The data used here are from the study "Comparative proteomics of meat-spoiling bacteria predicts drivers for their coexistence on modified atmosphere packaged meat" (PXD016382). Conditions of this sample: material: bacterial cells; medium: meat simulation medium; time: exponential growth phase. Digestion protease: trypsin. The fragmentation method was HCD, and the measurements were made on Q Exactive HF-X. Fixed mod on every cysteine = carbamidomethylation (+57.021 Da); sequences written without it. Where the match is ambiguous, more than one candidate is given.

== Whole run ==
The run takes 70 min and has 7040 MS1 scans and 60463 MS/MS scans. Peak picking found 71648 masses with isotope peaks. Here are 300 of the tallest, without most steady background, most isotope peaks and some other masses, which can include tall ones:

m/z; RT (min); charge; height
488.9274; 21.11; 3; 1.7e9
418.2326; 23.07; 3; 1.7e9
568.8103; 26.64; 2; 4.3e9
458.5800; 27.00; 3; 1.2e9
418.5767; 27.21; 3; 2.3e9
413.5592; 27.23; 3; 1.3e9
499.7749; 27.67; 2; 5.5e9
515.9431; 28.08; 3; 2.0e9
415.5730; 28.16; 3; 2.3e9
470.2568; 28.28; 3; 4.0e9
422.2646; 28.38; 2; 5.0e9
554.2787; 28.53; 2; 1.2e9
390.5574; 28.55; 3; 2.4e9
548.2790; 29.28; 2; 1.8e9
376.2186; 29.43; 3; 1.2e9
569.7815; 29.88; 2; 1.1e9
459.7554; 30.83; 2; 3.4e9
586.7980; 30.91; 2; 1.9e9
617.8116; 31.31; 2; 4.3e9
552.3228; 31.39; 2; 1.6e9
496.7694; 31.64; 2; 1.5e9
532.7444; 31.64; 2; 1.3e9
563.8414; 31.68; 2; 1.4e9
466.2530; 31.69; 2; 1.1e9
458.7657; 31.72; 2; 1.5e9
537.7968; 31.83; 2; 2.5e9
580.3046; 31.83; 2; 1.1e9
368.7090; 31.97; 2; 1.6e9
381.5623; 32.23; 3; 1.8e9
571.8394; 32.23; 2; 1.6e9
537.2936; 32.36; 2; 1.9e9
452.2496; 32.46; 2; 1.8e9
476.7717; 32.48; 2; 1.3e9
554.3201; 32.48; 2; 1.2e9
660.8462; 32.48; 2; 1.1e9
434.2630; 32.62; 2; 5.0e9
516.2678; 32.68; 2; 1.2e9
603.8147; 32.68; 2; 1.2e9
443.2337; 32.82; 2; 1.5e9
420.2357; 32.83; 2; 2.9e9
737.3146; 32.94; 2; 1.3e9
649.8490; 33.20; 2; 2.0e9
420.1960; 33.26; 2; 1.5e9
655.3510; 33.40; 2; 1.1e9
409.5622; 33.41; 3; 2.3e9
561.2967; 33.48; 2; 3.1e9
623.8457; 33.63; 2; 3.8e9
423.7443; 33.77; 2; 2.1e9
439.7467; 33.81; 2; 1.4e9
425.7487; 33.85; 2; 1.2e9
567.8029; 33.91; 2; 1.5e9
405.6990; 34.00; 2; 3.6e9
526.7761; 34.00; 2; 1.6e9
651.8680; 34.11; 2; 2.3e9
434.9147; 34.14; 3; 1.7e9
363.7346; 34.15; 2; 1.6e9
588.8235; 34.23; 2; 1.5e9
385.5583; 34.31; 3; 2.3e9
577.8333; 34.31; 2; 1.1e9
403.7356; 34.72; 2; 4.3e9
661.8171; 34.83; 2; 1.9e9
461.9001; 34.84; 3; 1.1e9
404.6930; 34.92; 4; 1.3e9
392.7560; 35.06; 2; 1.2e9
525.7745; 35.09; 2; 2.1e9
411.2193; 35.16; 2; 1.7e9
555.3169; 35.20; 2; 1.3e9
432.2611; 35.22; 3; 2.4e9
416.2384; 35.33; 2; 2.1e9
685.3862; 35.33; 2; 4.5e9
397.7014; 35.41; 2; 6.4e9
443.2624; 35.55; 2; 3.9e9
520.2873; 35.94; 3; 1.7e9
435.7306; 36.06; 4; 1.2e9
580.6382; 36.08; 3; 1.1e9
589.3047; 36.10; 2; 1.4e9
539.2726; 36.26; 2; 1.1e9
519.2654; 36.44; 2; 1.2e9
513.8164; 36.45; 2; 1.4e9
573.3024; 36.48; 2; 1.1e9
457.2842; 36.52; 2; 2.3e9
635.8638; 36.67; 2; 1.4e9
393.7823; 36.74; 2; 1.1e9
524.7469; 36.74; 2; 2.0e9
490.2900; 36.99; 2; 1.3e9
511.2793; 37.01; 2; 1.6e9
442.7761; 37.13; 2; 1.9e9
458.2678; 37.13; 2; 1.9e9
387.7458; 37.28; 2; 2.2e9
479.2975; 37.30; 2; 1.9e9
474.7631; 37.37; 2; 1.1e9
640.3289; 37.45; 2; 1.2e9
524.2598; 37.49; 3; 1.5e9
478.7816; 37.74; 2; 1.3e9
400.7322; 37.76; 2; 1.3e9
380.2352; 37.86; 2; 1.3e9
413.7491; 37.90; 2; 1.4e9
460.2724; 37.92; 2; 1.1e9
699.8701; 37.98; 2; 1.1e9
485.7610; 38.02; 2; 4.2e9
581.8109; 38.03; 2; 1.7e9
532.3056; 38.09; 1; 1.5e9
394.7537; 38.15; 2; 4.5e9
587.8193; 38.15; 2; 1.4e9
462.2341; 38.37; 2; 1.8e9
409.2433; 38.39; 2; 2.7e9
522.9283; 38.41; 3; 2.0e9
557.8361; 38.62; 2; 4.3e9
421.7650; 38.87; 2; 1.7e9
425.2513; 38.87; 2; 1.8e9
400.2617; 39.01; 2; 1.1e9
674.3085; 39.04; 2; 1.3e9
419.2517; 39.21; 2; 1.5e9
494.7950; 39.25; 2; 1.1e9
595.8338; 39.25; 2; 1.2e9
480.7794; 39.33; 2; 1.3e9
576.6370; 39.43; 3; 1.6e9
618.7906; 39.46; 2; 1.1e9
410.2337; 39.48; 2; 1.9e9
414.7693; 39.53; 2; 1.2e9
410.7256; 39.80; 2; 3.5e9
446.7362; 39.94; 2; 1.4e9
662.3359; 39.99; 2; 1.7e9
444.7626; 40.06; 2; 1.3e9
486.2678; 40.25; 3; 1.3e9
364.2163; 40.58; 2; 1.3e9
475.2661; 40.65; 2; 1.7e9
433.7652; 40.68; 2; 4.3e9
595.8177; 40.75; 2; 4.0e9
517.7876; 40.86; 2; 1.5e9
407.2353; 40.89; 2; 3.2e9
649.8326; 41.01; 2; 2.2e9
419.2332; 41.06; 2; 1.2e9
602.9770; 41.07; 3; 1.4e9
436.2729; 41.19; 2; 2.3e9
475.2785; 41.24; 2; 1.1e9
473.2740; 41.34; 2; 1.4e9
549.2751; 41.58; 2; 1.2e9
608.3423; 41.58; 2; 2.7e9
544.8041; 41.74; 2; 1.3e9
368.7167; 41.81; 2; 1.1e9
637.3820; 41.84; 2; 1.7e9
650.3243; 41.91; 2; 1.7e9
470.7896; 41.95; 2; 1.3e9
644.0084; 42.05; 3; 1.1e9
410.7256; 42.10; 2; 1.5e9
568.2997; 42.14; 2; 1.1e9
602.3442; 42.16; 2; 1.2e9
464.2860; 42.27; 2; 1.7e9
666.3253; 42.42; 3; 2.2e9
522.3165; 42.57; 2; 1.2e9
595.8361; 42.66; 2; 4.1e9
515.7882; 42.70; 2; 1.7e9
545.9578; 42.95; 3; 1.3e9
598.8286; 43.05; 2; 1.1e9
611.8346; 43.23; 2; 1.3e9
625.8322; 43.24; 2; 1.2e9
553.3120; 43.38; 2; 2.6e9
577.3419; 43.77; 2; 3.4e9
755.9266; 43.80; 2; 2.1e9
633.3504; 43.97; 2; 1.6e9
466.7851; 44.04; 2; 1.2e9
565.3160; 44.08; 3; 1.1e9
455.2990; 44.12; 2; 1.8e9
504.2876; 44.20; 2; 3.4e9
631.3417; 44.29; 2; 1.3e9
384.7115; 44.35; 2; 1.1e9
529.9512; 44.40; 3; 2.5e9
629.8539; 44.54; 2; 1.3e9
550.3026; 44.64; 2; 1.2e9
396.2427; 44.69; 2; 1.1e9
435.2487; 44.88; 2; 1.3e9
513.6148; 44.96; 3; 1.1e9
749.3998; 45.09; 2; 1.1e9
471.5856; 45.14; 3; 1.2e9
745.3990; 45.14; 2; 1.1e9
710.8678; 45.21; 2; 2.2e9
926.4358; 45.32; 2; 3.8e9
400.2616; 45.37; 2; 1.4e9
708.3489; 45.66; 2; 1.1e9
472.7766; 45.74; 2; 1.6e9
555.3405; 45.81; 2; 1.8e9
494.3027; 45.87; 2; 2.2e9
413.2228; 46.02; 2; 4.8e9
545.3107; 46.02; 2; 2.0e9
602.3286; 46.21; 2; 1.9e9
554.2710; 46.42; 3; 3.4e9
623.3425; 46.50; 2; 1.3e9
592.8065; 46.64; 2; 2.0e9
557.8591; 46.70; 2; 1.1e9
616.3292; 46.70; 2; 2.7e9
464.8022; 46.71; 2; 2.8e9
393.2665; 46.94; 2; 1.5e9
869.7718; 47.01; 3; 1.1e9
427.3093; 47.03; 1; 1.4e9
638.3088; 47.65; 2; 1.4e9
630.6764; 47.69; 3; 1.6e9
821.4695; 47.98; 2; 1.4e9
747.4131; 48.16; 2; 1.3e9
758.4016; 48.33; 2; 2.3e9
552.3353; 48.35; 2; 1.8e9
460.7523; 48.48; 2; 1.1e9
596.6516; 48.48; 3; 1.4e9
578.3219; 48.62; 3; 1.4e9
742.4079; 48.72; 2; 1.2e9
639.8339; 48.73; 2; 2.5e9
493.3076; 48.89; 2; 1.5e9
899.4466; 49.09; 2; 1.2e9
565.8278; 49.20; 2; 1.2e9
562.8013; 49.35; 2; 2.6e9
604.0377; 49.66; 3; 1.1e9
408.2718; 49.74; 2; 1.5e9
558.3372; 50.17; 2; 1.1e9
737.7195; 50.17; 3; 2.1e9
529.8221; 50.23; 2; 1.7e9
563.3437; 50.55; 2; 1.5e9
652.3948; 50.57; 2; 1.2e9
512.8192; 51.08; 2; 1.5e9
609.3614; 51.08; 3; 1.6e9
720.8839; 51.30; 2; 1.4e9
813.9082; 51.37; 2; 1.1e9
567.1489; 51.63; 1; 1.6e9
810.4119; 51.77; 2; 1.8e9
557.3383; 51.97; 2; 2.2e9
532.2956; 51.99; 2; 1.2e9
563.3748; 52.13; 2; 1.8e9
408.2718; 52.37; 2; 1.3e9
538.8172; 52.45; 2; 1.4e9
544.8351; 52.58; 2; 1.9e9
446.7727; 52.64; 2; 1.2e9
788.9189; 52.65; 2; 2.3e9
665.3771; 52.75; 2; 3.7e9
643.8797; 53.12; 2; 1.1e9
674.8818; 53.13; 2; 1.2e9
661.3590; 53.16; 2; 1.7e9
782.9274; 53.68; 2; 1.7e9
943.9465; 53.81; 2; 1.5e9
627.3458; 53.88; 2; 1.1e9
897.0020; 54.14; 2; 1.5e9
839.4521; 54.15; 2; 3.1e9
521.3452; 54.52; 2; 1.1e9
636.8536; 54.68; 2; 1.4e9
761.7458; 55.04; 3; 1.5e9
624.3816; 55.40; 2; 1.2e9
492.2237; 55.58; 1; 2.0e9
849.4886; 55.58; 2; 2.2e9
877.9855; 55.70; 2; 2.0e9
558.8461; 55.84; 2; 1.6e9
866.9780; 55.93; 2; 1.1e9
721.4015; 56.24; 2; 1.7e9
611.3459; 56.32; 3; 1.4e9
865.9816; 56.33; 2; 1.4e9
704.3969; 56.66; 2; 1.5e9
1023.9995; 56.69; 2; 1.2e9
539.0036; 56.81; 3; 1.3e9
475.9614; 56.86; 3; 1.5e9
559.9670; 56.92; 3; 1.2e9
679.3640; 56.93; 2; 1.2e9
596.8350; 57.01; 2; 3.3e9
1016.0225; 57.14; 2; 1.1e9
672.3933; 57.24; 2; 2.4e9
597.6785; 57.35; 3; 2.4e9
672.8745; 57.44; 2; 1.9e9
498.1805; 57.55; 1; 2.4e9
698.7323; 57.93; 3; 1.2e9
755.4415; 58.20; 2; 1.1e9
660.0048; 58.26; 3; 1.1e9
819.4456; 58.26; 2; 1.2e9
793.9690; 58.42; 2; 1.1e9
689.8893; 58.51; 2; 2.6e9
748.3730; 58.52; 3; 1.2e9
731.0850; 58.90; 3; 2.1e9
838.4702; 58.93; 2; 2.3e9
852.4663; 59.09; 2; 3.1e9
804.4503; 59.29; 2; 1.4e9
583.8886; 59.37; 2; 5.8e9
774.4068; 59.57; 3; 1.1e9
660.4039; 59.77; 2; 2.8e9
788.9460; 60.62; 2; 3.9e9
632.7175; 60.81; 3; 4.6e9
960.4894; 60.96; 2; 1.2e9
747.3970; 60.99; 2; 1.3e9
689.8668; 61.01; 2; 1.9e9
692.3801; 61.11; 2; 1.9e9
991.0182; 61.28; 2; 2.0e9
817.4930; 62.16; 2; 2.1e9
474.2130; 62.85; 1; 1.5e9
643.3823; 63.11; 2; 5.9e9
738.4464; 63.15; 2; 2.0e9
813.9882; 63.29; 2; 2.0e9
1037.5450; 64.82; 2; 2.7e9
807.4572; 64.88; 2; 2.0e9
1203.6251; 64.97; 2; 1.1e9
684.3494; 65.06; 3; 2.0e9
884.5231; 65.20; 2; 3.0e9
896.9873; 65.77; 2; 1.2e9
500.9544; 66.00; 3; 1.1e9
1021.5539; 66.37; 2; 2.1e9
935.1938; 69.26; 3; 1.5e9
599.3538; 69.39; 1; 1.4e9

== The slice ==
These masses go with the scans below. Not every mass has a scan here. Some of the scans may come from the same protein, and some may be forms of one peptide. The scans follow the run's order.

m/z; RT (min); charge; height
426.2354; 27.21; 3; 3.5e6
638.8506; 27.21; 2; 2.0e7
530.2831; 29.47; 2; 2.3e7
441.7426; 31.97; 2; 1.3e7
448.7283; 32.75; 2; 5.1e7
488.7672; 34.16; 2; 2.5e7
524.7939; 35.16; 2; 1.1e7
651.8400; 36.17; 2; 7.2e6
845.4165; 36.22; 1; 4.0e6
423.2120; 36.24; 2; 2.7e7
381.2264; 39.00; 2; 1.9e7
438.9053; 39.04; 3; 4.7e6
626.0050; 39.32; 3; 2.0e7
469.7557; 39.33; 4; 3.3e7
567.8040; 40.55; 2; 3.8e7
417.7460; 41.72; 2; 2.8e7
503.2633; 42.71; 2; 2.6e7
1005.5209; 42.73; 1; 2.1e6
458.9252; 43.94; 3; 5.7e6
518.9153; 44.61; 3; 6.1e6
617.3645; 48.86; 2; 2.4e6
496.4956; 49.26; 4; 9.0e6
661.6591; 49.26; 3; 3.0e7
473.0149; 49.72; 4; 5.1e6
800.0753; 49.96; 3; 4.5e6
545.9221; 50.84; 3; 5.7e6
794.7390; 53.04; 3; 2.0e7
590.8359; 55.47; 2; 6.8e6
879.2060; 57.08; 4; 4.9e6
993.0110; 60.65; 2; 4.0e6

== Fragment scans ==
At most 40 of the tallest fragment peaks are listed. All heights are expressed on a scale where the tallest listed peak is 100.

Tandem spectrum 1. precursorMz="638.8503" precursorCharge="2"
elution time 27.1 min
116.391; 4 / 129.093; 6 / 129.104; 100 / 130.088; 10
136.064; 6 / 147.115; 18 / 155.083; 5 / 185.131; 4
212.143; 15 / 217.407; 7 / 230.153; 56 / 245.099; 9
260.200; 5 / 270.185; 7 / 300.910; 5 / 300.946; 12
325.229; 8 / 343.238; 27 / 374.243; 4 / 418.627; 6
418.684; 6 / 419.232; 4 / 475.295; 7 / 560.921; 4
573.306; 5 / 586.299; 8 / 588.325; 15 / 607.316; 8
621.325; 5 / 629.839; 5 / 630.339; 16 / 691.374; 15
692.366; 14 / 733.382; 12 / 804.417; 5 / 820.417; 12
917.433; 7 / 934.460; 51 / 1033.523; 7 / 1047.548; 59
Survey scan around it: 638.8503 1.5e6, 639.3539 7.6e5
Matches:
* TKINESETNLK (99%)
From: Putative transcriptional regulator (MarR family) (BTBSAS_280001, A0A1D2LNV3)
What each peak is: y(1)-H2O at 129.104, y(1)-NH3 at 130.088, y(1) at 147.115, b(2)-H2O at 212.143, b(2) at 230.153, y(2) at 260.200, b(3)-H2O at 325.229, b(3) at 343.238, y(3) at 374.243, y(4) at 475.295, y(10)++ at 588.325, prec-H2O++ at 629.839, prec-NH3++ at 630.339, y(6) at 691.374, y(7) at 820.417, y(8)-NH3 at 917.433, y(8) at 934.460, y(9) at 1047.548

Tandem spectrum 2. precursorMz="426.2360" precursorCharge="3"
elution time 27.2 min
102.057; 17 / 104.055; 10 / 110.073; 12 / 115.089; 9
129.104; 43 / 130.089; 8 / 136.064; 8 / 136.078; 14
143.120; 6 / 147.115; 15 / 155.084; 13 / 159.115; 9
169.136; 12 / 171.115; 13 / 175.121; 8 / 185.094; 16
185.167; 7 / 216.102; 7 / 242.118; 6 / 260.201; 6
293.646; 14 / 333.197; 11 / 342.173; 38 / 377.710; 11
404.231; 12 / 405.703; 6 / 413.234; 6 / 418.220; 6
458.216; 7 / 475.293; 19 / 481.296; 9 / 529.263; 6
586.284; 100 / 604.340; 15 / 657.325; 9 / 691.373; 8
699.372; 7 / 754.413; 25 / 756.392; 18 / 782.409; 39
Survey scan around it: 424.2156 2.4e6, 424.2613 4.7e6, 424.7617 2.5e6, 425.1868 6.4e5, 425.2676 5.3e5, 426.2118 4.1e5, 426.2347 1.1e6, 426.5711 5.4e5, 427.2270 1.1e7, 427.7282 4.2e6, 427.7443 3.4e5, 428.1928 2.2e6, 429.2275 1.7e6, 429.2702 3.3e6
The same neutral mass as scan 1, at another charge and at about the same time. Shared peaks include scan 1's y(1), y(2), y(4) and y(6).
Matches:
* TKINESETNLK (90%)
From: Putative transcriptional regulator (MarR family) (BTBSAS_280001, A0A1D2LNV3)
What each peak is: imm E at 102.057, y(1)-H2O at 129.104, y(1)-NH3 at 130.089, y(1) at 147.115, y(2) at 260.201, y(4) at 475.293, y(5) at 604.340, y(6) at 691.373

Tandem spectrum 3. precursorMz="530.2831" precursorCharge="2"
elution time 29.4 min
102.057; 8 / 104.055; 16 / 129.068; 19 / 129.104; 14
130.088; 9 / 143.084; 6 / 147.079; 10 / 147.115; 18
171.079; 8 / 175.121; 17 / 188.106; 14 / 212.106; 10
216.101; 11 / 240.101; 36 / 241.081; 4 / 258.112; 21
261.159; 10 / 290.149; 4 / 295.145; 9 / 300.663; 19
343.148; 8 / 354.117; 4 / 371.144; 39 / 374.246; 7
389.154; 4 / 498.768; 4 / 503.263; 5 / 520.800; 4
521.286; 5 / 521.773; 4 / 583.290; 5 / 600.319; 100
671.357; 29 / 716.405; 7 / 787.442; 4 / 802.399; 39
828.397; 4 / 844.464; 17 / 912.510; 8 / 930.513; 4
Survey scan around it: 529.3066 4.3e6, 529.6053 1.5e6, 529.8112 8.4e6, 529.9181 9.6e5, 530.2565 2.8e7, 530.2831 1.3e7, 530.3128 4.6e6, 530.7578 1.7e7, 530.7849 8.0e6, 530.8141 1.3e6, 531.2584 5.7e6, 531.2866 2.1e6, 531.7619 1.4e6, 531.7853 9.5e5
Matches:
* NTGADQVLNK (99%)
From: Farnesyl diphosphate synthase (CNY62_09560, A0A1D2JWQ9)
What each peak is: y(1)-H2O at 129.104, y(1)-NH3 at 130.088, y(1) at 147.115, a(2) at 188.106, b(2) at 216.101, y(2) at 261.159, y(3) at 374.246, prec-NH3++ at 521.773, y(6) at 716.405, y(7) at 787.442, y(8) at 844.464
Probably co-isolated: EQMAPNVDR (2+, m/z 530.26): y(1) at 175.121, b(2) at 258.112, y(2) at 290.149, b(3) at 389.154, y(4) at 503.263, y(5) at 600.319, y(6) at 671.357, y(7) at 802.399

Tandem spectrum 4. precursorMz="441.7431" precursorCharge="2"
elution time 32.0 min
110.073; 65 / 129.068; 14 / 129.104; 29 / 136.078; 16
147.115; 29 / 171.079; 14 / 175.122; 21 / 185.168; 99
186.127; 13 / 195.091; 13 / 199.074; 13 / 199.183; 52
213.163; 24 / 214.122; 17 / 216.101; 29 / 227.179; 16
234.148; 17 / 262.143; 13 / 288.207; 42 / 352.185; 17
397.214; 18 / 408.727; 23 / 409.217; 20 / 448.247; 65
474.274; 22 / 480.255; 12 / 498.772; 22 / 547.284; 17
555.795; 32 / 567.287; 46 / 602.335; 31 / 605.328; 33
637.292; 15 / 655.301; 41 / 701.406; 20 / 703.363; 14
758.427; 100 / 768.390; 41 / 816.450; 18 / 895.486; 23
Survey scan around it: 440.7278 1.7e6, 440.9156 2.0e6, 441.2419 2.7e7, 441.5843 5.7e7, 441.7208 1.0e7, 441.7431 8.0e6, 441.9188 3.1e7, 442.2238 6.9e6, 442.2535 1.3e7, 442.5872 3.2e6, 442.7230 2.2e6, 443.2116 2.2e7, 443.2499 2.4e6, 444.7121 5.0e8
Matches:
* ILEEYSK at M+1 (99%)
From: Farnesyl diphosphate synthase (CNY62_09560, A0A1D2JWQ9)
What each peak is: y(1)-H2O at 129.104, imm Y at 136.078, y(1) at 147.115, a(2) at 199.183, b(2) at 227.179, y(2) at 234.148, y(3) at 397.214, y(5)-H2O at 637.292, y(5) at 655.301, y(6) at 768.390

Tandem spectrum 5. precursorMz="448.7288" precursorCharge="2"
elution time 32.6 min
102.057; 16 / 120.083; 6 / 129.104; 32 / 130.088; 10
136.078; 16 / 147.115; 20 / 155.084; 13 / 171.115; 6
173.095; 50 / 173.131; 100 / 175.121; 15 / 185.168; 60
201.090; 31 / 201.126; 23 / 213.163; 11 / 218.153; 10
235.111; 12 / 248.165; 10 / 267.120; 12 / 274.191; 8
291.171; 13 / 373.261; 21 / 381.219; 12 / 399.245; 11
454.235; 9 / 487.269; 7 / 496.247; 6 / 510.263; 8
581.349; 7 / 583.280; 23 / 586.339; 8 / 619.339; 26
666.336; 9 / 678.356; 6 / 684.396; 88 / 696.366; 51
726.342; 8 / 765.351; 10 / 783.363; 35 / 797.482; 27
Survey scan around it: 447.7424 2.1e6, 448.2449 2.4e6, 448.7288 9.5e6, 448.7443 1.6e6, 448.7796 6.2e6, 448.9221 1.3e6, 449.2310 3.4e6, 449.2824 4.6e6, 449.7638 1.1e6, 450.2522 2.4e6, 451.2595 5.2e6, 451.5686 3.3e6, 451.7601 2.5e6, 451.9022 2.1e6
Matches:
* IGTDFSEK (90%)
From: Mga helix-turn-helix domain-containing protein (CNY62_07355, A0A1D2LGC1)
What each peak is: imm E at 102.057, imm F at 120.083, y(1)-H2O at 129.104, y(1)-NH3 at 130.088, y(1) at 147.115, b(2) at 171.115, y(4) at 510.263, y(6) at 726.342, y(7)-H2O at 765.351, y(7) at 783.363

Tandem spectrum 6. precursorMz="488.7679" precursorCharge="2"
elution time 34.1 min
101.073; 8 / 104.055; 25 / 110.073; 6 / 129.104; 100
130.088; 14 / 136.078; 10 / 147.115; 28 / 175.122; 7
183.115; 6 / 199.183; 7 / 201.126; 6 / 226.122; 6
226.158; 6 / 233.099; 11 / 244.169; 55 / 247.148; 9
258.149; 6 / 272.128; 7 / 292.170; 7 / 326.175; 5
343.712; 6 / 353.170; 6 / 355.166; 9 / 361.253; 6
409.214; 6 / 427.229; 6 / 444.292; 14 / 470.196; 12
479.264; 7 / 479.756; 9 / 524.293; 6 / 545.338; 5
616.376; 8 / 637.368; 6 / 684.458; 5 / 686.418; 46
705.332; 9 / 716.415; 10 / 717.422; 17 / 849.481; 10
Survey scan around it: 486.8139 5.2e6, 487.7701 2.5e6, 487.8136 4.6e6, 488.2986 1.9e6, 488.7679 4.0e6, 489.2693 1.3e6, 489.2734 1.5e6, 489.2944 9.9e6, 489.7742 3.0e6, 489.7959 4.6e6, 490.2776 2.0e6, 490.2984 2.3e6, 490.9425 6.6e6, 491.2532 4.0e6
Matches:
* GAMTATPLSK (90%)
From: Phosphate acyltransferase (plsX, A0A1D2LY31)
What each peak is: a(2) at 101.073, imm M at 104.055, y(1)-NH3 at 130.088, y(1) at 147.115, prec-H2O++ at 479.756, y(5) at 545.338, y(6) at 616.376, y(7) at 717.422

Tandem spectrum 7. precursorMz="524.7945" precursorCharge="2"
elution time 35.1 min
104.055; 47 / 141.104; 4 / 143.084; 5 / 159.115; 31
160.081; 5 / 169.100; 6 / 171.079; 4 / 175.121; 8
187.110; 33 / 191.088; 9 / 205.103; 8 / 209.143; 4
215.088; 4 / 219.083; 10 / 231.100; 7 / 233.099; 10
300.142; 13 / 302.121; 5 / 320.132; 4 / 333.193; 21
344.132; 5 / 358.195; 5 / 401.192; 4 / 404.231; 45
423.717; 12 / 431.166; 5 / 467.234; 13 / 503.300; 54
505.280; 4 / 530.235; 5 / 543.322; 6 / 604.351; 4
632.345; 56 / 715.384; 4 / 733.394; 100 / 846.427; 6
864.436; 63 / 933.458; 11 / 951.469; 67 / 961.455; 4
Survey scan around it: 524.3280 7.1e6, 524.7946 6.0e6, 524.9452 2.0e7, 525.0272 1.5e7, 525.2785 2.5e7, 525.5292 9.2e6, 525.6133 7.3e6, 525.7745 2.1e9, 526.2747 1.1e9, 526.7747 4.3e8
Matches:
* ETTIVGVSSR (90%)
From: Transcriptional regulator MraZ (mraZ, A0A1D2K4J8)
What each peak is: y(1) at 175.121, b(2) at 231.100, y(5) at 505.280, y(6) at 604.351

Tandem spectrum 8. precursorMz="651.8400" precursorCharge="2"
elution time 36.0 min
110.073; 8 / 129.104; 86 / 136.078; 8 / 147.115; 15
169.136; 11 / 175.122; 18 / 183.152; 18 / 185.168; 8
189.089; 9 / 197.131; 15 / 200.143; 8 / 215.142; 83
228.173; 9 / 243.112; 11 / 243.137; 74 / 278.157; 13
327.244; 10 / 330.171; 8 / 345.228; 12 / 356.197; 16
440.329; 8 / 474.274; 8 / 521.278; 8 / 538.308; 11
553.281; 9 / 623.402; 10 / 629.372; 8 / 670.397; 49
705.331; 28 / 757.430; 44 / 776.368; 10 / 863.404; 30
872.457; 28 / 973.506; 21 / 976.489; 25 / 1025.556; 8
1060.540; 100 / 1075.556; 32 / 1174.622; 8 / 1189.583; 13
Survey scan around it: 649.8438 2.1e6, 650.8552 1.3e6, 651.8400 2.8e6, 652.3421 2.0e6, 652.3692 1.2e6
Matches:
* IESTDSPVEAVR (99%)
From: Phosphate acyltransferase (plsX, A0A1D2LY31)
What each peak is: PV-CO internal at 169.136, y(1) at 175.122, ST internal at 189.089, PV internal at 197.131, a(2) at 215.142, b(2) at 243.137, b(3) at 330.171, y(3) at 345.228, y(4) at 474.274, y(6) at 670.397, y(7) at 757.430, y(8) at 872.457, y(9) at 973.506, y(10) at 1060.540, y(11) at 1189.583
Probably co-isolated: KVVISAPASGDMK (2+, m/z 651.87): y(1) at 147.115, b(2) at 228.173, y(2) at 278.157, b(3) at 327.244, b(4) at 440.329, y(7) at 705.331, y(8) at 776.368, y(9) at 863.404, y(10) at 976.489, y(11) at 1075.556, y(12) at 1174.622

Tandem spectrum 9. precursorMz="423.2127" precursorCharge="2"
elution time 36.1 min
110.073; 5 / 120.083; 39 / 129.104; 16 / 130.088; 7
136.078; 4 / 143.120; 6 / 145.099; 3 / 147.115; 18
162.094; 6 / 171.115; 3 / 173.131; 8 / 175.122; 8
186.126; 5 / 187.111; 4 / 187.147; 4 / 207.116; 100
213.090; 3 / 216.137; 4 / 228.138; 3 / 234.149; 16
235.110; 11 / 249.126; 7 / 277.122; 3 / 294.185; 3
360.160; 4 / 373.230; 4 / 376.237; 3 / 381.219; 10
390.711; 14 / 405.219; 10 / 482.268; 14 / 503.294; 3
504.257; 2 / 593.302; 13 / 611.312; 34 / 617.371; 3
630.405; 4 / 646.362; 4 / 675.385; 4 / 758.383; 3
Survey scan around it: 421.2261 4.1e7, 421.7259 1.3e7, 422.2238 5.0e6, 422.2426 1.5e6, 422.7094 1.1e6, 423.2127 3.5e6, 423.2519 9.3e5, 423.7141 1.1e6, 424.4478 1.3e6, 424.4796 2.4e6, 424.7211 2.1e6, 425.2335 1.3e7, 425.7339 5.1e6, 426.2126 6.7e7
Matches:
* SFETFSK (99%)
From: Farnesyl diphosphate synthase (CNY62_09560, A0A1D2JWQ9)
What each peak is: imm F at 120.083, y(1)-H2O at 129.104, y(1)-NH3 at 130.088, y(1) at 147.115, a(2) at 207.116, y(2)-H2O at 216.137, y(2) at 234.149, b(2) at 235.110, TF internal at 249.126, FE internal at 277.122, y(3) at 381.219, y(4) at 482.268, y(5)-H2O at 593.302, y(5) at 611.312, y(6) at 758.383

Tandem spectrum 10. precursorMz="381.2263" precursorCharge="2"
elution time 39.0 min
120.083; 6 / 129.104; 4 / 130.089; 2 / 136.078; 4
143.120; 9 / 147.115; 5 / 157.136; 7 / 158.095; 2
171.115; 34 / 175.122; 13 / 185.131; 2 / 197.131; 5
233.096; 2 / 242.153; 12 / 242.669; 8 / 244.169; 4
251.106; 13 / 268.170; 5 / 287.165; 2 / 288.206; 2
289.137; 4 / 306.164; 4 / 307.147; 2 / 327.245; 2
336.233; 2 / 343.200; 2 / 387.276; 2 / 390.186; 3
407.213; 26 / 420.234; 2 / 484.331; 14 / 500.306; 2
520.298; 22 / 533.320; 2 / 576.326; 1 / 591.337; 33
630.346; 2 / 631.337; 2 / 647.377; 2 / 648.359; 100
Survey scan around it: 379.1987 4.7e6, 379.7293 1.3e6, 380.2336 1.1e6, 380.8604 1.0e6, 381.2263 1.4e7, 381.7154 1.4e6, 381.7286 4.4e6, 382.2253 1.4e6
Matches:
* LGALTMR (99%)
From: Phosphate acyltransferase (plsX, A0A1D2LY31)
What each peak is: a(2) at 143.120, AL-CO internal at 157.136, y(1)-NH3 at 158.095, b(2) at 171.115, y(1) at 175.122, AL internal at 185.131, b(3) at 242.153, y(5)-H2O++ at 287.165, y(2)-NH3 at 289.137, y(2) at 306.164, GALT internal at 343.200, y(3)-NH3 at 390.186, y(3) at 407.213, y(4) at 520.298, y(5) at 591.337, y(6)-H2O at 630.346, y(6)-NH3 at 631.337, y(6) at 648.359

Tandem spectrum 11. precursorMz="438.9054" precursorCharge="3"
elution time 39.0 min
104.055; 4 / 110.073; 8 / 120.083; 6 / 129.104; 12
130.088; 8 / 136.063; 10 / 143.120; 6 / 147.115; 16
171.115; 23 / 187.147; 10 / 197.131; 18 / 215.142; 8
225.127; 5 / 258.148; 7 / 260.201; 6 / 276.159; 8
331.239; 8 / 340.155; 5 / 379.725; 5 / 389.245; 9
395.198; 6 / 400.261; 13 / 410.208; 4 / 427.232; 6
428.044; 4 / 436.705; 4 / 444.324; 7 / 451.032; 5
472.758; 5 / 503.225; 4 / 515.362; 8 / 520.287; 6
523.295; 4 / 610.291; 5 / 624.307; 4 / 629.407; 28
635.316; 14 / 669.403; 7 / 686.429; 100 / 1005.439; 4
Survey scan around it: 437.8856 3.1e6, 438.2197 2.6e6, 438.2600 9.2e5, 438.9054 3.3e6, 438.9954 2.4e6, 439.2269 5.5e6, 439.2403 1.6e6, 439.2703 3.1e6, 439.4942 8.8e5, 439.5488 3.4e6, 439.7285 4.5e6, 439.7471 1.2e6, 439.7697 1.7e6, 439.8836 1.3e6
Matches:
* EQLGEHFVVTR (60%)
* other (40%)
From: Transcriptional regulator MraZ (mraZ, A0A1D2K4J8), if the peptide is right
What each peak is: imm H at 110.073, imm F at 120.083, y(6)++ at 379.725, b(4)-H2O at 410.208, y(8)++ at 472.758, y(9)-H2O++ at 520.287

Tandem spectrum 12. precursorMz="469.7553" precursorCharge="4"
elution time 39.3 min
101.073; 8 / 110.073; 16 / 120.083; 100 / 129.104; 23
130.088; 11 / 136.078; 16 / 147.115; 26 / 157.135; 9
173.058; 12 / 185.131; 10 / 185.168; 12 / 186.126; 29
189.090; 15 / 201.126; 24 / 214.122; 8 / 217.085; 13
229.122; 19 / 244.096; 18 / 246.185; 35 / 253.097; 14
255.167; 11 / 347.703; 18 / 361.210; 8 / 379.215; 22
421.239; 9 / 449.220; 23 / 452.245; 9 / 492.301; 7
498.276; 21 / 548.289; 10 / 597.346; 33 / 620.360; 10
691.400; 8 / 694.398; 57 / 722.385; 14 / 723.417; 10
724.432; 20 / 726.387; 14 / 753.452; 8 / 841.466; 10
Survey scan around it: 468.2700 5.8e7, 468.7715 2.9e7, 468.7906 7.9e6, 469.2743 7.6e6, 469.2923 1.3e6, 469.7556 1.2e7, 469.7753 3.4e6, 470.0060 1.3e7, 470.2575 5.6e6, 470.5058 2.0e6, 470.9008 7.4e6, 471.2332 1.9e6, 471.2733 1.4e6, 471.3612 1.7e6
Matches:
* LQHLQATDGAFPVHDVK (99%)
From: Gamma-glutamyl-gamma-aminobutyrate hydrolase (BTBSAS_10167, A0A1D2KN93)
What each peak is: imm Q at 101.073, imm H at 110.073, imm F at 120.083, y(1)-H2O at 129.104, y(1)-NH3 at 130.088, y(1) at 147.115, DG internal at 173.058, TD-CO internal at 189.090, TD internal at 217.085, DGA internal at 244.096, y(2) at 246.185, HD internal at 253.097, y(6)++ at 347.703, y(3) at 361.210, b(3) at 379.215, y(7)++ at 421.239, PVHD internal at 449.220, b(4) at 492.301, y(4) at 498.276, PVHDV internal at 548.289, y(5) at 597.346, b(5) at 620.360, b(6) at 691.400, y(6) at 694.398, y(7) at 841.466

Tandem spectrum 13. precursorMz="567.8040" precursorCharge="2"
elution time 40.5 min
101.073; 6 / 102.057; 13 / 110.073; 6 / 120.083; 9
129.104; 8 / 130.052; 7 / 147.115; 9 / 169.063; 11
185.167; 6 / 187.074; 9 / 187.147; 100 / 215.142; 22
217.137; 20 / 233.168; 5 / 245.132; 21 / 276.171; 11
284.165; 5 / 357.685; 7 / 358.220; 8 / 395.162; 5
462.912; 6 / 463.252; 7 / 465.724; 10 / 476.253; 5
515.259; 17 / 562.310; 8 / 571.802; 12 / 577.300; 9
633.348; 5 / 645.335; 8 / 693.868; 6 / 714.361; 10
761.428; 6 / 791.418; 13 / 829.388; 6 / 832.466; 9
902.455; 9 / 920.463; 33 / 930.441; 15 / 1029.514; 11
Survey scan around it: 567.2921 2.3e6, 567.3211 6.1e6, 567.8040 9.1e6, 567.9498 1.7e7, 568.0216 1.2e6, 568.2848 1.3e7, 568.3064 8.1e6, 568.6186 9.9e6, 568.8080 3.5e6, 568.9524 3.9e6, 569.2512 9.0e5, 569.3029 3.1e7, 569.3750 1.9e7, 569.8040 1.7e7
Matches:
* TIEGTAGNLMK (99%)
From: Phosphate acyltransferase (plsX, A0A1D2LY31)
What each peak is: imm E at 102.057, y(1)-H2O at 129.104, y(1) at 147.115, a(2) at 187.147, b(2) at 215.142, y(5) at 562.310, y(6) at 633.348, y(8) at 791.418, y(9)-H2O at 902.455, y(9) at 920.463
Probably co-isolated: EGEPFIVTDHTAETR (3+, m/z 567.95): b(2) at 187.074, y(2) at 276.171, y(4) at 476.253, y(5) at 577.300, y(6) at 714.361, y(7) at 829.388, y(8) at 930.441, y(9) at 1029.514

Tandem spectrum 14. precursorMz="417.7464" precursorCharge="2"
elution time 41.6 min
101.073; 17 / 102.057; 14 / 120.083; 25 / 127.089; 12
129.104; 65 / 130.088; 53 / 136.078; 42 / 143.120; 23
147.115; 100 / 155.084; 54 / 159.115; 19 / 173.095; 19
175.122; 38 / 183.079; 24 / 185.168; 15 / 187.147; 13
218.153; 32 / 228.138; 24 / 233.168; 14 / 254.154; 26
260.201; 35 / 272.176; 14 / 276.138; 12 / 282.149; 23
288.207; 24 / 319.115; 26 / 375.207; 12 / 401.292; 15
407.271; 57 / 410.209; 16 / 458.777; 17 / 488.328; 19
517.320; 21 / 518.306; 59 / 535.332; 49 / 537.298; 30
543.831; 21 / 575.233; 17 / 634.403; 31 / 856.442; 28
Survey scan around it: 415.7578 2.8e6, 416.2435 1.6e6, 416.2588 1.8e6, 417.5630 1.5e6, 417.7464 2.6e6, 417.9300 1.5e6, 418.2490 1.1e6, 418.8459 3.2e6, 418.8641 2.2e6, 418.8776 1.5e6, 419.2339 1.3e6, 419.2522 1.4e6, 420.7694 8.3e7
Matches:
* EAVQFLK (99%)
From: Octanoyl-[GcvH]:protein N-octanoyltransferase (lipL, A0A2X0QNN1)
What each peak is: imm Q at 101.073, a(1) at 102.057, imm F at 120.083, y(1)-H2O at 129.104, y(1)-NH3 at 130.088, y(1) at 147.115, a(2) at 173.095, b(2)-H2O at 183.079, VQ internal at 228.138, y(2) at 260.201, QF internal at 276.138, b(3)-H2O at 282.149, VQF internal at 375.207, y(3) at 407.271, b(4)-H2O at 410.209, y(4)-H2O at 517.320, y(4)-NH3 at 518.306, y(4) at 535.332, y(5) at 634.403

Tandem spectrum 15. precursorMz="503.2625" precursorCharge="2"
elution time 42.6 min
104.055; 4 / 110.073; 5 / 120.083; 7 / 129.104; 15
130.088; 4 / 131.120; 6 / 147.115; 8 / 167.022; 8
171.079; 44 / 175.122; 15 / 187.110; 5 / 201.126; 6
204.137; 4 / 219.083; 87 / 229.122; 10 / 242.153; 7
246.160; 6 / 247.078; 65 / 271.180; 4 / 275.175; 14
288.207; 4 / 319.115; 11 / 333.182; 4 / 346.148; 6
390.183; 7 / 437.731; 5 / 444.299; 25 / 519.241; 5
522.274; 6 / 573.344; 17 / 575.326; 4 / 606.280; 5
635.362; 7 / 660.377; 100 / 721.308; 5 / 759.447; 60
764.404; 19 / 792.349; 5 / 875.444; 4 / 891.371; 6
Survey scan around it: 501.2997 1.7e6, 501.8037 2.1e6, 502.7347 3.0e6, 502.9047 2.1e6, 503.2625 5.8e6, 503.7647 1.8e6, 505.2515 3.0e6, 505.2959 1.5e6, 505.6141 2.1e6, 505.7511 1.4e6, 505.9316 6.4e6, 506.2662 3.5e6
Matches:
* DMVSEGVLR (99%)
From: Putative transcriptional regulator (MarR family) (BTBSAS_280001, A0A1D2LNV3)
What each peak is: imm M at 104.055, y(1) at 175.122, VS internal at 187.110, a(2) at 219.083, b(2) at 247.078, y(2)-NH3 at 271.180, y(2) at 288.207, b(3) at 346.148, y(4) at 444.299, y(5) at 573.344, y(6) at 660.377, y(7) at 759.447

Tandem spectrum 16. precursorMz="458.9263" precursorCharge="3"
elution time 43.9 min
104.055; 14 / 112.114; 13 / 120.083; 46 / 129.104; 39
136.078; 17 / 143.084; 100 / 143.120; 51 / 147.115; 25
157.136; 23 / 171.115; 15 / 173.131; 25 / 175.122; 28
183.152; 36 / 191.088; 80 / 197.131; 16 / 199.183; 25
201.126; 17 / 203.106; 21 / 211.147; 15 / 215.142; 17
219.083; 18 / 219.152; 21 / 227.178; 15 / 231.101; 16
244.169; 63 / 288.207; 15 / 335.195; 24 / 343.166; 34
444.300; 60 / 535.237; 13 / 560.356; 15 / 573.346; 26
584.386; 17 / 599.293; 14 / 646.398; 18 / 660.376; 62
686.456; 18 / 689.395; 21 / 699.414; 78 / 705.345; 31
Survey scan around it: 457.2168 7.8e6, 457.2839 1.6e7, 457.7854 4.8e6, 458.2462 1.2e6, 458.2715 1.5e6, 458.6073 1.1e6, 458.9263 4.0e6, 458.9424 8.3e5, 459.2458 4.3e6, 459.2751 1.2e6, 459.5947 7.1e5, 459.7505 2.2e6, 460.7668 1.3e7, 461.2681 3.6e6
Relative to scan 15, the neutral mass is about 369.25 Da heavier. Shared peaks include that scan's y(1), y(2), y(4), y(5) and y(6).
Matches:
* QLKDMVSEGVLR (90%)
From: Putative transcriptional regulator (MarR family) (BTBSAS_280001, A0A1D2LNV3)
What each peak is: imm M at 104.055, y(1) at 175.122, y(2) at 288.207, y(4) at 444.300, y(5) at 573.346, b(5)-NH3 at 599.293, y(6) at 660.376

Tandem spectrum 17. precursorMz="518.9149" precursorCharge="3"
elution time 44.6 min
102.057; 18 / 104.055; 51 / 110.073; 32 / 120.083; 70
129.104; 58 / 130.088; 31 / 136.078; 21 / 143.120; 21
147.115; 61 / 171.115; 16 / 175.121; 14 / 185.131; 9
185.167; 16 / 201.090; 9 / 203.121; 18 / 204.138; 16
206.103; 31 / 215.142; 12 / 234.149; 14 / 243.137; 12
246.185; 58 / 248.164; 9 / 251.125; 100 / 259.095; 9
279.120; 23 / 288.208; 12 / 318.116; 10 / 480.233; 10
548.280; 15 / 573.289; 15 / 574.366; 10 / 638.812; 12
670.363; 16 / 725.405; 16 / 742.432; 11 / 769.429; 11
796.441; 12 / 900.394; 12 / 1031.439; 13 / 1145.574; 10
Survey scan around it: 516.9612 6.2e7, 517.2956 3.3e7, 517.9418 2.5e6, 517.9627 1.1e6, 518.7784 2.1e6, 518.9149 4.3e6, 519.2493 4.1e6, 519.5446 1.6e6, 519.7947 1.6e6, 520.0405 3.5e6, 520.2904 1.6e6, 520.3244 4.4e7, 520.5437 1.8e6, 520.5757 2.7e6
Matches:
* MFMGEYAHNIDVK (99%)
From: Transcriptional regulator MraZ (mraZ, A0A1D2K4J8)
What each peak is: imm E at 102.057, imm M at 104.055, imm H at 110.073, imm F at 120.083, y(1)-H2O at 129.104, y(1)-NH3 at 130.088, imm Y at 136.078, y(1) at 147.115, y(2) at 246.185, a(2) at 251.125, b(2) at 279.120, MGE internal at 318.116, y(10)++ at 573.289, y(11)++ at 638.812, y(6) at 725.405, y(7) at 796.441, y(10) at 1145.574

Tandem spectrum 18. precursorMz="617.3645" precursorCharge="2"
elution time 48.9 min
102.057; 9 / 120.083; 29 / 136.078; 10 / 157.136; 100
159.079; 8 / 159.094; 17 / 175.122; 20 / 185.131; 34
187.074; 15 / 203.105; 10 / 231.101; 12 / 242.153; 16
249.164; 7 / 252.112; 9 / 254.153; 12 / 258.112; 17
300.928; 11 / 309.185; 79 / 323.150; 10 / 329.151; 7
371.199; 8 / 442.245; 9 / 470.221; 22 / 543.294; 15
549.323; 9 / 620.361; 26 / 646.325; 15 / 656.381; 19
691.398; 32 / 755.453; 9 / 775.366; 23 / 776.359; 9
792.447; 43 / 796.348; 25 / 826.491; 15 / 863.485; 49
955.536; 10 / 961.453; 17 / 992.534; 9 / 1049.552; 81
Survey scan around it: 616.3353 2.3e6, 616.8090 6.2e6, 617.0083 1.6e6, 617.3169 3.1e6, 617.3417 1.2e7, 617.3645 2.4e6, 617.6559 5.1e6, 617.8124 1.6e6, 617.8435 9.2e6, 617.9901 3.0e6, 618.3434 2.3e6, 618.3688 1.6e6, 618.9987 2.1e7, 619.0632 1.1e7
Matches: no peptide assigned

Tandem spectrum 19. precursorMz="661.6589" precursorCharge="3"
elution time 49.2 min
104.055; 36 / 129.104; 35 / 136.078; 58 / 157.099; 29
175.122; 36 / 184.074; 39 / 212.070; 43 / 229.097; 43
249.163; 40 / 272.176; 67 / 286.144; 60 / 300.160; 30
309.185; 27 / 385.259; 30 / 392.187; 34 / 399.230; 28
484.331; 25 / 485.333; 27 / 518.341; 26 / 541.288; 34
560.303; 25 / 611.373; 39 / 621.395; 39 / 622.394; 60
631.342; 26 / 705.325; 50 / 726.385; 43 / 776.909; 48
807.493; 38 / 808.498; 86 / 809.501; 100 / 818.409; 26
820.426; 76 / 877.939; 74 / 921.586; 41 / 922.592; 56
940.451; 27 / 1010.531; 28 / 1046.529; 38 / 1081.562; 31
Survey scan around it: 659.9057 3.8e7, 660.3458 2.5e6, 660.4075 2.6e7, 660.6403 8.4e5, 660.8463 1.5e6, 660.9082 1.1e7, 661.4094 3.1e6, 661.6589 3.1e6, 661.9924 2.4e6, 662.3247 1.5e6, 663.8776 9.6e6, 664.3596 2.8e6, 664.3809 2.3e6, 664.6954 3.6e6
Matches:
* NNDSTEQIAHELAHTFR (99%)
From: Putative transcriptional regulator (MarR family) (BTBSAS_280001, A0A1D2LNV3)
What each peak is: y(1) at 175.122, b(2)-NH3 at 212.070, b(2) at 229.097, y(9)++ at 541.288, y(4) at 560.303, y(5) at 631.342, y(12)++ at 726.385, y(13)++ at 776.909, y(14)++ at 820.426, y(15)++ at 877.939, y(8) at 1010.531, y(9) at 1081.562

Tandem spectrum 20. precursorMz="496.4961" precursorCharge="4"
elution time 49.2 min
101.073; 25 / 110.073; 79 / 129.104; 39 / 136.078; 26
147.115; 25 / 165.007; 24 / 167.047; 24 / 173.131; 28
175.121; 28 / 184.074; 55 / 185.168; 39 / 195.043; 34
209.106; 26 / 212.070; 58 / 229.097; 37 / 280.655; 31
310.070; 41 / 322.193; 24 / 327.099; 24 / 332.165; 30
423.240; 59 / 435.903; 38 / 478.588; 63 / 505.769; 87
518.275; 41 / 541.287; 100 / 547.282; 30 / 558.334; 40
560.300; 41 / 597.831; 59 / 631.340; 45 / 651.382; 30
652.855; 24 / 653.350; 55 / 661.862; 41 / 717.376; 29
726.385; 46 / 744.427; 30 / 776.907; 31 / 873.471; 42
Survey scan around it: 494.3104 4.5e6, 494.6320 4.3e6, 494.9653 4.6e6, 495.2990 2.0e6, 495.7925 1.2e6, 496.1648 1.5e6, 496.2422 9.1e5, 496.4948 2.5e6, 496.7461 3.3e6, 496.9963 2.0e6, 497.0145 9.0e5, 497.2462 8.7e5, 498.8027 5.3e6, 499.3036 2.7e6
Same neutral mass as scan 19, at another charge and at about the same time. The peaks in common include that scan's b(2), y(1), y(4), y(5), y(9)++, y(12)++ and y(13)++.
Matches:
* NNDSTEQIAHELAHTFR (99%)
From: Putative transcriptional regulator (MarR family) (BTBSAS_280001, A0A1D2LNV3)
What each peak is: imm Q at 101.073, imm H at 110.073, y(1) at 175.121, AH internal at 209.106, b(2)-NH3 at 212.070, b(2) at 229.097, y(4)++ at 280.655, y(2) at 322.193, b(3)-NH3 at 327.099, y(3) at 423.240, y(8)++ at 505.769, y(13)+++ at 518.275, y(9)++ at 541.287, y(14)+++ at 547.282, y(4) at 560.300, y(10)++ at 597.831, y(5) at 631.340, y(11)-H2O++ at 652.855, y(11)-NH3++ at 653.350, y(11)++ at 661.862, y(12)-H2O++ at 717.376, y(12)++ at 726.385, y(6) at 744.427, y(13)++ at 776.907, y(7) at 873.471

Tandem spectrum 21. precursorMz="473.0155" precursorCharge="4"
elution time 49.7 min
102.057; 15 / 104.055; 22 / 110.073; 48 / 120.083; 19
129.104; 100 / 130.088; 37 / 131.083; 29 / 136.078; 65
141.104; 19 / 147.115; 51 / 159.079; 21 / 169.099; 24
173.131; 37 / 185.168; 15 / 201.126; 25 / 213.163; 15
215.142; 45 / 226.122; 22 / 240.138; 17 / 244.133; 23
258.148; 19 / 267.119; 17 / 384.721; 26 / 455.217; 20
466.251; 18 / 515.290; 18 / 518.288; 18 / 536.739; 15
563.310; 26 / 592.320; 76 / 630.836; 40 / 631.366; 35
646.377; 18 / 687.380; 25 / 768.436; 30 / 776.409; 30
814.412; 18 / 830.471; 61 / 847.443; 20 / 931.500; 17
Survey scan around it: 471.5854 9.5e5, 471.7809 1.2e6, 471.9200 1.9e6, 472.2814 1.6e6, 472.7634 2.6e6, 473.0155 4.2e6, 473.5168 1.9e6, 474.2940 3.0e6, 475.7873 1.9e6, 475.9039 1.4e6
Matches:
* LSADKISEIYHIELEK at M+1 (99%)
From: Putative transcriptional regulator (MarR family) (BTBSAS_280001, A0A1D2LNV3)
What each peak is: imm E at 102.057, imm H at 110.073, y(1)-H2O at 129.104, y(1)-NH3 at 130.088, SA-CO internal at 131.083, imm Y at 136.078, y(1) at 147.115, SA internal at 159.079, a(2) at 173.131, b(2) at 201.126, DK internal at 244.133, b(5)++ at 258.148, y(6)++ at 384.721, y(7)++ at 466.251, b(5) at 515.290, y(4) at 518.288, y(14)+++ at 563.310, y(15)+++ at 592.320, y(10)++ at 630.836, y(11)++ at 687.380, y(6) at 768.436, y(7) at 931.500

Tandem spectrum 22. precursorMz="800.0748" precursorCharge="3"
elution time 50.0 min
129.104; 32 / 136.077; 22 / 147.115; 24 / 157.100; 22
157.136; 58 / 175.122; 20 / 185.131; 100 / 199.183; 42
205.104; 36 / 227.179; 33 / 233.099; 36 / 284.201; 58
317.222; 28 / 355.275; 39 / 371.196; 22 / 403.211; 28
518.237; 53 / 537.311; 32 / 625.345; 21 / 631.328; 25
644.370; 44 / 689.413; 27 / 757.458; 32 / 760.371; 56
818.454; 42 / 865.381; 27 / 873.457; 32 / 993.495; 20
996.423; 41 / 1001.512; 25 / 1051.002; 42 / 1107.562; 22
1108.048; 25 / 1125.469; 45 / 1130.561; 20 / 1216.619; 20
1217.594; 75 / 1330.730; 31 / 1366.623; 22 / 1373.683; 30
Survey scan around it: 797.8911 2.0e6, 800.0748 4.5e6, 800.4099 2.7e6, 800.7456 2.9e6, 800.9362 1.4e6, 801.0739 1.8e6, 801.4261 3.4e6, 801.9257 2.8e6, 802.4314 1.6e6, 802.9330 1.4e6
Matches:
* IAIDAM(+15.99)GGDHAPQSTVEGVMLAAK (90%)
From: Phosphate acyltransferase (plsX, A0A1D2LY31)
What each peak is: y(1)-H2O at 129.104, y(1) at 147.115, a(2) at 157.136, b(2) at 185.131, AIDA internal at 371.196, b(6) at 631.328, y(7) at 689.413, y(8) at 818.454, y(20)++ at 993.495, y(21)++ at 1051.002, y(13) at 1330.730
Probably co-isolated: TMAGLEMTEEMAER (2+, m/z 799.86): y(1) at 175.122, b(2) at 233.099, y(7) at 865.381, y(8) at 996.423, y(9) at 1125.469, y(12) at 1366.623

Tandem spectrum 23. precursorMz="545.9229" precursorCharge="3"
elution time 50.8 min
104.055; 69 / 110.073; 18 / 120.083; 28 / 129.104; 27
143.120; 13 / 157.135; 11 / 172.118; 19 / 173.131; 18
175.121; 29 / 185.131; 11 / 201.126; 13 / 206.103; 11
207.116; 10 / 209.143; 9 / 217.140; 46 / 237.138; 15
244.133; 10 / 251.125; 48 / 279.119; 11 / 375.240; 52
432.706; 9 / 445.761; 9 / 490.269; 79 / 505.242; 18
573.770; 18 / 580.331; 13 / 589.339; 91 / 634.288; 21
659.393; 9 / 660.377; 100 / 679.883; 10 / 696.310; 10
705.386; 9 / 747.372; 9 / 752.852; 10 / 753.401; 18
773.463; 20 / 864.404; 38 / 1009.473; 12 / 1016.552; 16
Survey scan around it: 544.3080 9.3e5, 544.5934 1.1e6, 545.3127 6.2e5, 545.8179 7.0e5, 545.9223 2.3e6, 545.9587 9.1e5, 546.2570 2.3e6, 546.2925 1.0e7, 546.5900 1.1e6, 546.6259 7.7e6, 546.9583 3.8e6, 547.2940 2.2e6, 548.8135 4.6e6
Matches:
* MINMHDFLETNDR (99%)
From: Mga helix-turn-helix domain-containing protein (CNY62_07355, A0A1D2LGC1)
What each peak is: imm M at 104.055, imm H at 110.073, imm F at 120.083, y(1) at 175.121, a(2) at 217.140, y(4) at 505.242, y(9)++ at 573.770, y(5) at 634.288, y(11)++ at 696.310, y(6) at 747.372, y(12)++ at 752.852, y(8) at 1009.473

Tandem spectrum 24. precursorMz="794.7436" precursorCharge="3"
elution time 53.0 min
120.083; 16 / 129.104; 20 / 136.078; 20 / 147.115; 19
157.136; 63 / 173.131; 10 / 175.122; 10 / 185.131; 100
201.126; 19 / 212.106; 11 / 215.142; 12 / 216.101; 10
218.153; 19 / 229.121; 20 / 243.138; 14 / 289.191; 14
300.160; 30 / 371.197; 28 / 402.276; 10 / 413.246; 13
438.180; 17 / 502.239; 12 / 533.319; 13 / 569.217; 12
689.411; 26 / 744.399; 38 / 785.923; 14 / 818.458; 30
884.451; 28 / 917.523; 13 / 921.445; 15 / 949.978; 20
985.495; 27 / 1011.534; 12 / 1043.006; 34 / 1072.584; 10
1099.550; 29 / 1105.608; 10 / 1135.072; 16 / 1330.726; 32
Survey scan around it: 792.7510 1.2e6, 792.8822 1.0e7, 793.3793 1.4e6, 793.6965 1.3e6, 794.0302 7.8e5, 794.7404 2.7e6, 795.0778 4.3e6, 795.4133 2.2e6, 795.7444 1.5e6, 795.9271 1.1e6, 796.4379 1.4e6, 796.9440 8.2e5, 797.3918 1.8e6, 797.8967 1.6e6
Relative to scan 22, this peptide measures about 15.99 Da lighter. Shared peaks include that scan's b(2), y(1), y(7), y(8) and y(13). Shifted by that mass, divided by the ion's charge: that scan's y(20)++ to 985.495, y(21)++ to 1043.006.
Matches:
* IAIDAMGGDHAPQSTVEGVMLAAK (99%)
From: Phosphate acyltransferase (plsX, A0A1D2LY31)
What each peak is: y(1)-H2O at 129.104, y(1) at 147.115, a(2) at 157.136, b(2) at 185.131, y(2)-NH3 at 201.126, QS internal at 216.101, y(2) at 218.153, ID internal at 229.121, y(3) at 289.191, AID internal at 300.160, AIDA internal at 371.197, y(4) at 402.276, b(4) at 413.246, y(5) at 533.319, y(7) at 689.411, y(8) at 818.458, y(18)++ at 884.451, y(9) at 917.523, y(19)++ at 949.978, y(20)++ at 985.495, y(21)++ at 1043.006, y(22)++ at 1099.550, y(11) at 1105.608, y(23)++ at 1135.072, y(13) at 1330.726

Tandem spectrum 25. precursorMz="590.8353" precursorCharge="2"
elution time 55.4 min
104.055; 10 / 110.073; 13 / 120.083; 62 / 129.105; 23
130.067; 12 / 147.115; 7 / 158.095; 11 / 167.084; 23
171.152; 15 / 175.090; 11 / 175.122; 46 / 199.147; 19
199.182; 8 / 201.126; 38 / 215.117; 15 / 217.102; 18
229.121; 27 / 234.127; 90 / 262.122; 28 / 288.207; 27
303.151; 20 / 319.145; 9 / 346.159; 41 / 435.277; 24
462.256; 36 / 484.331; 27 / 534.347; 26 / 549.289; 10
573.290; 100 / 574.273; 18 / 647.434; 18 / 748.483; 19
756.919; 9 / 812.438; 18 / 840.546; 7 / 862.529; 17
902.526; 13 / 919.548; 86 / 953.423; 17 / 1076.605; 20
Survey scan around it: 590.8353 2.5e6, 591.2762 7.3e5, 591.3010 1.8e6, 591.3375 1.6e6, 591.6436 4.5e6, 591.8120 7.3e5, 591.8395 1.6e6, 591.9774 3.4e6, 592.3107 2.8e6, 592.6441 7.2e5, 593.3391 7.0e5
Matches:
* NFGNTLVFIR (99%)
From: Mga helix-turn-helix domain-containing protein (CNY62_07355, A0A1D2LGC1)
What each peak is: imm F at 120.083, y(1)-NH3 at 158.095, y(1) at 175.122, a(2) at 234.127, b(2) at 262.122, y(2) at 288.207, b(3) at 319.145, y(3) at 435.277, y(4) at 534.347, y(5) at 647.434, y(6) at 748.483, y(7) at 862.529, y(8)-NH3 at 902.526, y(8) at 919.548

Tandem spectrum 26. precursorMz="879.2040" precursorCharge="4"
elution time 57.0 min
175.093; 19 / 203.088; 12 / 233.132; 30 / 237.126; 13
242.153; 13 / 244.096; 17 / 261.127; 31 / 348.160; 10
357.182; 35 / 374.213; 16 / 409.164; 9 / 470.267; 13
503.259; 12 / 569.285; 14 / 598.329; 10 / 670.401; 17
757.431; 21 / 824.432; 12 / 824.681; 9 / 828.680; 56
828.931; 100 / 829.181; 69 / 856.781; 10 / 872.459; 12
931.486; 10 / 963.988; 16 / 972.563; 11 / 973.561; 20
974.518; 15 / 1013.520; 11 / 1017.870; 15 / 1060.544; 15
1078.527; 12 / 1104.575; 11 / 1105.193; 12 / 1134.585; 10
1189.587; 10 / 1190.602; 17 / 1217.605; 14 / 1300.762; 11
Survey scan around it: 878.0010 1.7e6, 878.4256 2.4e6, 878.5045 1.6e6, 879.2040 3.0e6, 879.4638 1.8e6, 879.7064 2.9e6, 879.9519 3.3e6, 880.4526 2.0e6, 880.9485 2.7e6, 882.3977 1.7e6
Compared with scan 8, this peptide measures about 2211.12 Da heavier. The peaks in common include that scan's y(6), y(7), y(8), y(10) and y(11).
Matches:
* MAPYLEQLSNVEIVHTEEKIESTDSPVEAVR (90%)
From: Phosphate acyltransferase (plsX, A0A1D2LY31)
What each peak is: a(2) at 175.093, b(2) at 203.088, PYL internal at 374.213, PYLE internal at 503.259, y(6) at 670.401, y(7) at 757.431, y(29)++++ at 828.680, y(29)++++ 13C at 828.931, y(29)++++ 13C2 at 829.181, y(23)+++ at 856.781, y(8) at 872.459, y(17)++ at 963.988, y(18)++ at 1013.520, y(27)+++ at 1017.870, y(10) at 1060.544, y(29)+++ at 1104.575, y(20)++ at 1134.585, y(11) at 1189.587

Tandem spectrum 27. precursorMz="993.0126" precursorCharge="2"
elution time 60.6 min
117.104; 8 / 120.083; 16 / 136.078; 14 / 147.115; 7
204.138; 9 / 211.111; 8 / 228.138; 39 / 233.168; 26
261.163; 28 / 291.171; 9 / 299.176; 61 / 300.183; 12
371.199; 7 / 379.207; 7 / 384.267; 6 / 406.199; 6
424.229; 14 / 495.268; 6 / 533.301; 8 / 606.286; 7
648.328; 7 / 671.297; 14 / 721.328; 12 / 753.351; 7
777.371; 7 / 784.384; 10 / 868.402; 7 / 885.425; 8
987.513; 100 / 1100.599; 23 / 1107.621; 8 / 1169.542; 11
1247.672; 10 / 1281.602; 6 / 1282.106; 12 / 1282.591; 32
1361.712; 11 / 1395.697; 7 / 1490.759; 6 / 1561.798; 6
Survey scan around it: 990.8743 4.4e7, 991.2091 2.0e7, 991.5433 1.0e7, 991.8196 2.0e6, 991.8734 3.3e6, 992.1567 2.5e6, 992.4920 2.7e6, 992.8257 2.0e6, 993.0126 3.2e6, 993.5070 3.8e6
Matches:
* FLYAENFIPIEDTDIGK (99%)
From: Mga helix-turn-helix domain-containing protein (CNY62_07355, A0A1D2LGC1)
What each peak is: imm F at 120.083, imm Y at 136.078, y(1) at 147.115, y(2) at 204.138, a(2) at 233.168, b(2) at 261.163, b(3) at 424.229, b(4) at 495.268, y(5) at 533.301, y(6) at 648.328, PIEDTD internal at 671.297, b(6)-NH3 at 721.328, y(7) at 777.371, b(7)-NH3 at 868.402, b(7) at 885.425, y(9) at 987.513, y(10) at 1100.599, y(11) at 1247.672, y(12) at 1361.712, y(13) at 1490.759, y(14) at 1561.798
Probably co-isolated: VQALPEGEYYYHEILGCVVFAEDGSK (3+, m/z 991.82): b(2) at 228.138, y(3) at 291.171, b(3) at 299.176, y(4) at 406.199, y(6) at 606.286, y(7) at 753.351

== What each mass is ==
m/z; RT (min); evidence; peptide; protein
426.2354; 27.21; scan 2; TKINESETNLK; Putative transcriptional regulator (MarR family) (A0A1D2LNV3)
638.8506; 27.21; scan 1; TKINESETNLK; Putative transcriptional regulator (MarR family) (A0A1D2LNV3)
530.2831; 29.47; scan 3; NTGADQVLNK; Farnesyl diphosphate synthase (A0A1D2JWQ9)
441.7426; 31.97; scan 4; ILEEYSK at M+1; Farnesyl diphosphate synthase (A0A1D2JWQ9)
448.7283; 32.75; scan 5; IGTDFSEK; Mga helix-turn-helix domain-containing protein (A0A1D2LGC1)
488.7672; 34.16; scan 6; GAMTATPLSK; plsX
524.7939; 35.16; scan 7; ETTIVGVSSR; mraZ
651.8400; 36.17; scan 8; IESTDSPVEAVR; plsX
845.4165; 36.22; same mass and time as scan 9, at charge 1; SFETFSK; Farnesyl diphosphate synthase (A0A1D2JWQ9)
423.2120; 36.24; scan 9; SFETFSK; Farnesyl diphosphate synthase (A0A1D2JWQ9)
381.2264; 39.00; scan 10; LGALTMR; plsX
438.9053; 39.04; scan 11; EQLGEHFVVTR (uncertain); mraZ, if the peptide is right
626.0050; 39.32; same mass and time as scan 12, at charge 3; LQHLQATDGAFPVHDVK; Gamma-glutamyl-gamma-aminobutyrate hydrolase (A0A1D2KN93)
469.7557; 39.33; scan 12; LQHLQATDGAFPVHDVK; Gamma-glutamyl-gamma-aminobutyrate hydrolase (A0A1D2KN93)
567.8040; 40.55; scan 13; TIEGTAGNLMK; plsX
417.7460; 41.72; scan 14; EAVQFLK; lipL
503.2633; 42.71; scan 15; DMVSEGVLR; Putative transcriptional regulator (MarR family) (A0A1D2LNV3)
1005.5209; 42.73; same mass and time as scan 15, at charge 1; DMVSEGVLR; Putative transcriptional regulator (MarR family) (A0A1D2LNV3)
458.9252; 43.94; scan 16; QLKDMVSEGVLR; Putative transcriptional regulator (MarR family) (A0A1D2LNV3)
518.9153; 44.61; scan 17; MFMGEYAHNIDVK; mraZ
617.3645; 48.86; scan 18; unknown; -
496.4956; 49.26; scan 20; NNDSTEQIAHELAHTFR; Putative transcriptional regulator (MarR family) (A0A1D2LNV3)
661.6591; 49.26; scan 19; NNDSTEQIAHELAHTFR; Putative transcriptional regulator (MarR family) (A0A1D2LNV3)
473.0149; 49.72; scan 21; LSADKISEIYHIELEK at M+1; Putative transcriptional regulator (MarR family) (A0A1D2LNV3)
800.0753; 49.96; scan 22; IAIDAM(+15.99)GGDHAPQSTVEGVMLAAK; plsX
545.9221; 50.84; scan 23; MINMHDFLETNDR; Mga helix-turn-helix domain-containing protein (A0A1D2LGC1)
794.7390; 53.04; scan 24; IAIDAMGGDHAPQSTVEGVMLAAK; plsX
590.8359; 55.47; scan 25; NFGNTLVFIR; Mga helix-turn-helix domain-containing protein (A0A1D2LGC1)
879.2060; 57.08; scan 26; MAPYLEQLSNVEIVHTEEKIESTDSPVEAVR; plsX
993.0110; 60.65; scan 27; FLYAENFIPIEDTDIGK; Mga helix-turn-helix domain-containing protein (A0A1D2LGC1)

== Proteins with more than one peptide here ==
- Scans 1, 2, 15, 16, 19, 20 and 21: 5 peptides of Putative transcriptional regulator (MarR family) (BTBSAS_280001, A0A1D2LNV3). These scans cover residues 6-22, 28-38, 54-69 and 73-84 of its 154 residues.
- Scans 3, 4 and 9: 3 peptides of Farnesyl diphosphate synthase (CNY62_09560, A0A1D2JWQ9). These scans cover residues 2-8, 204-210 and 235-244 of its 293 residues.
- Scans 5, 23, 25 and 27: 4 peptides of Mga helix-turn-helix domain-containing protein (CNY62_07355, A0A1D2LGC1). These scans cover residues 1-13, 258-274, 283-290 and 460-469 of its 478 residues.
- Scans 6, 8, 10, 13, 22, 24 and 26: 6 peptides of Phosphate acyltransferase (plsX, A0A1D2LY31). These scans cover residues 3-26, 42-72, 233-243 and 247-263 of its 336 residues.
- Scans 7 and 17: 2 peptides of Transcriptional regulator MraZ (mraZ, A0A1D2K4J8). These scans cover residues 1-13 and 102-111 of its 143 residues. Scan 11 may belong here too.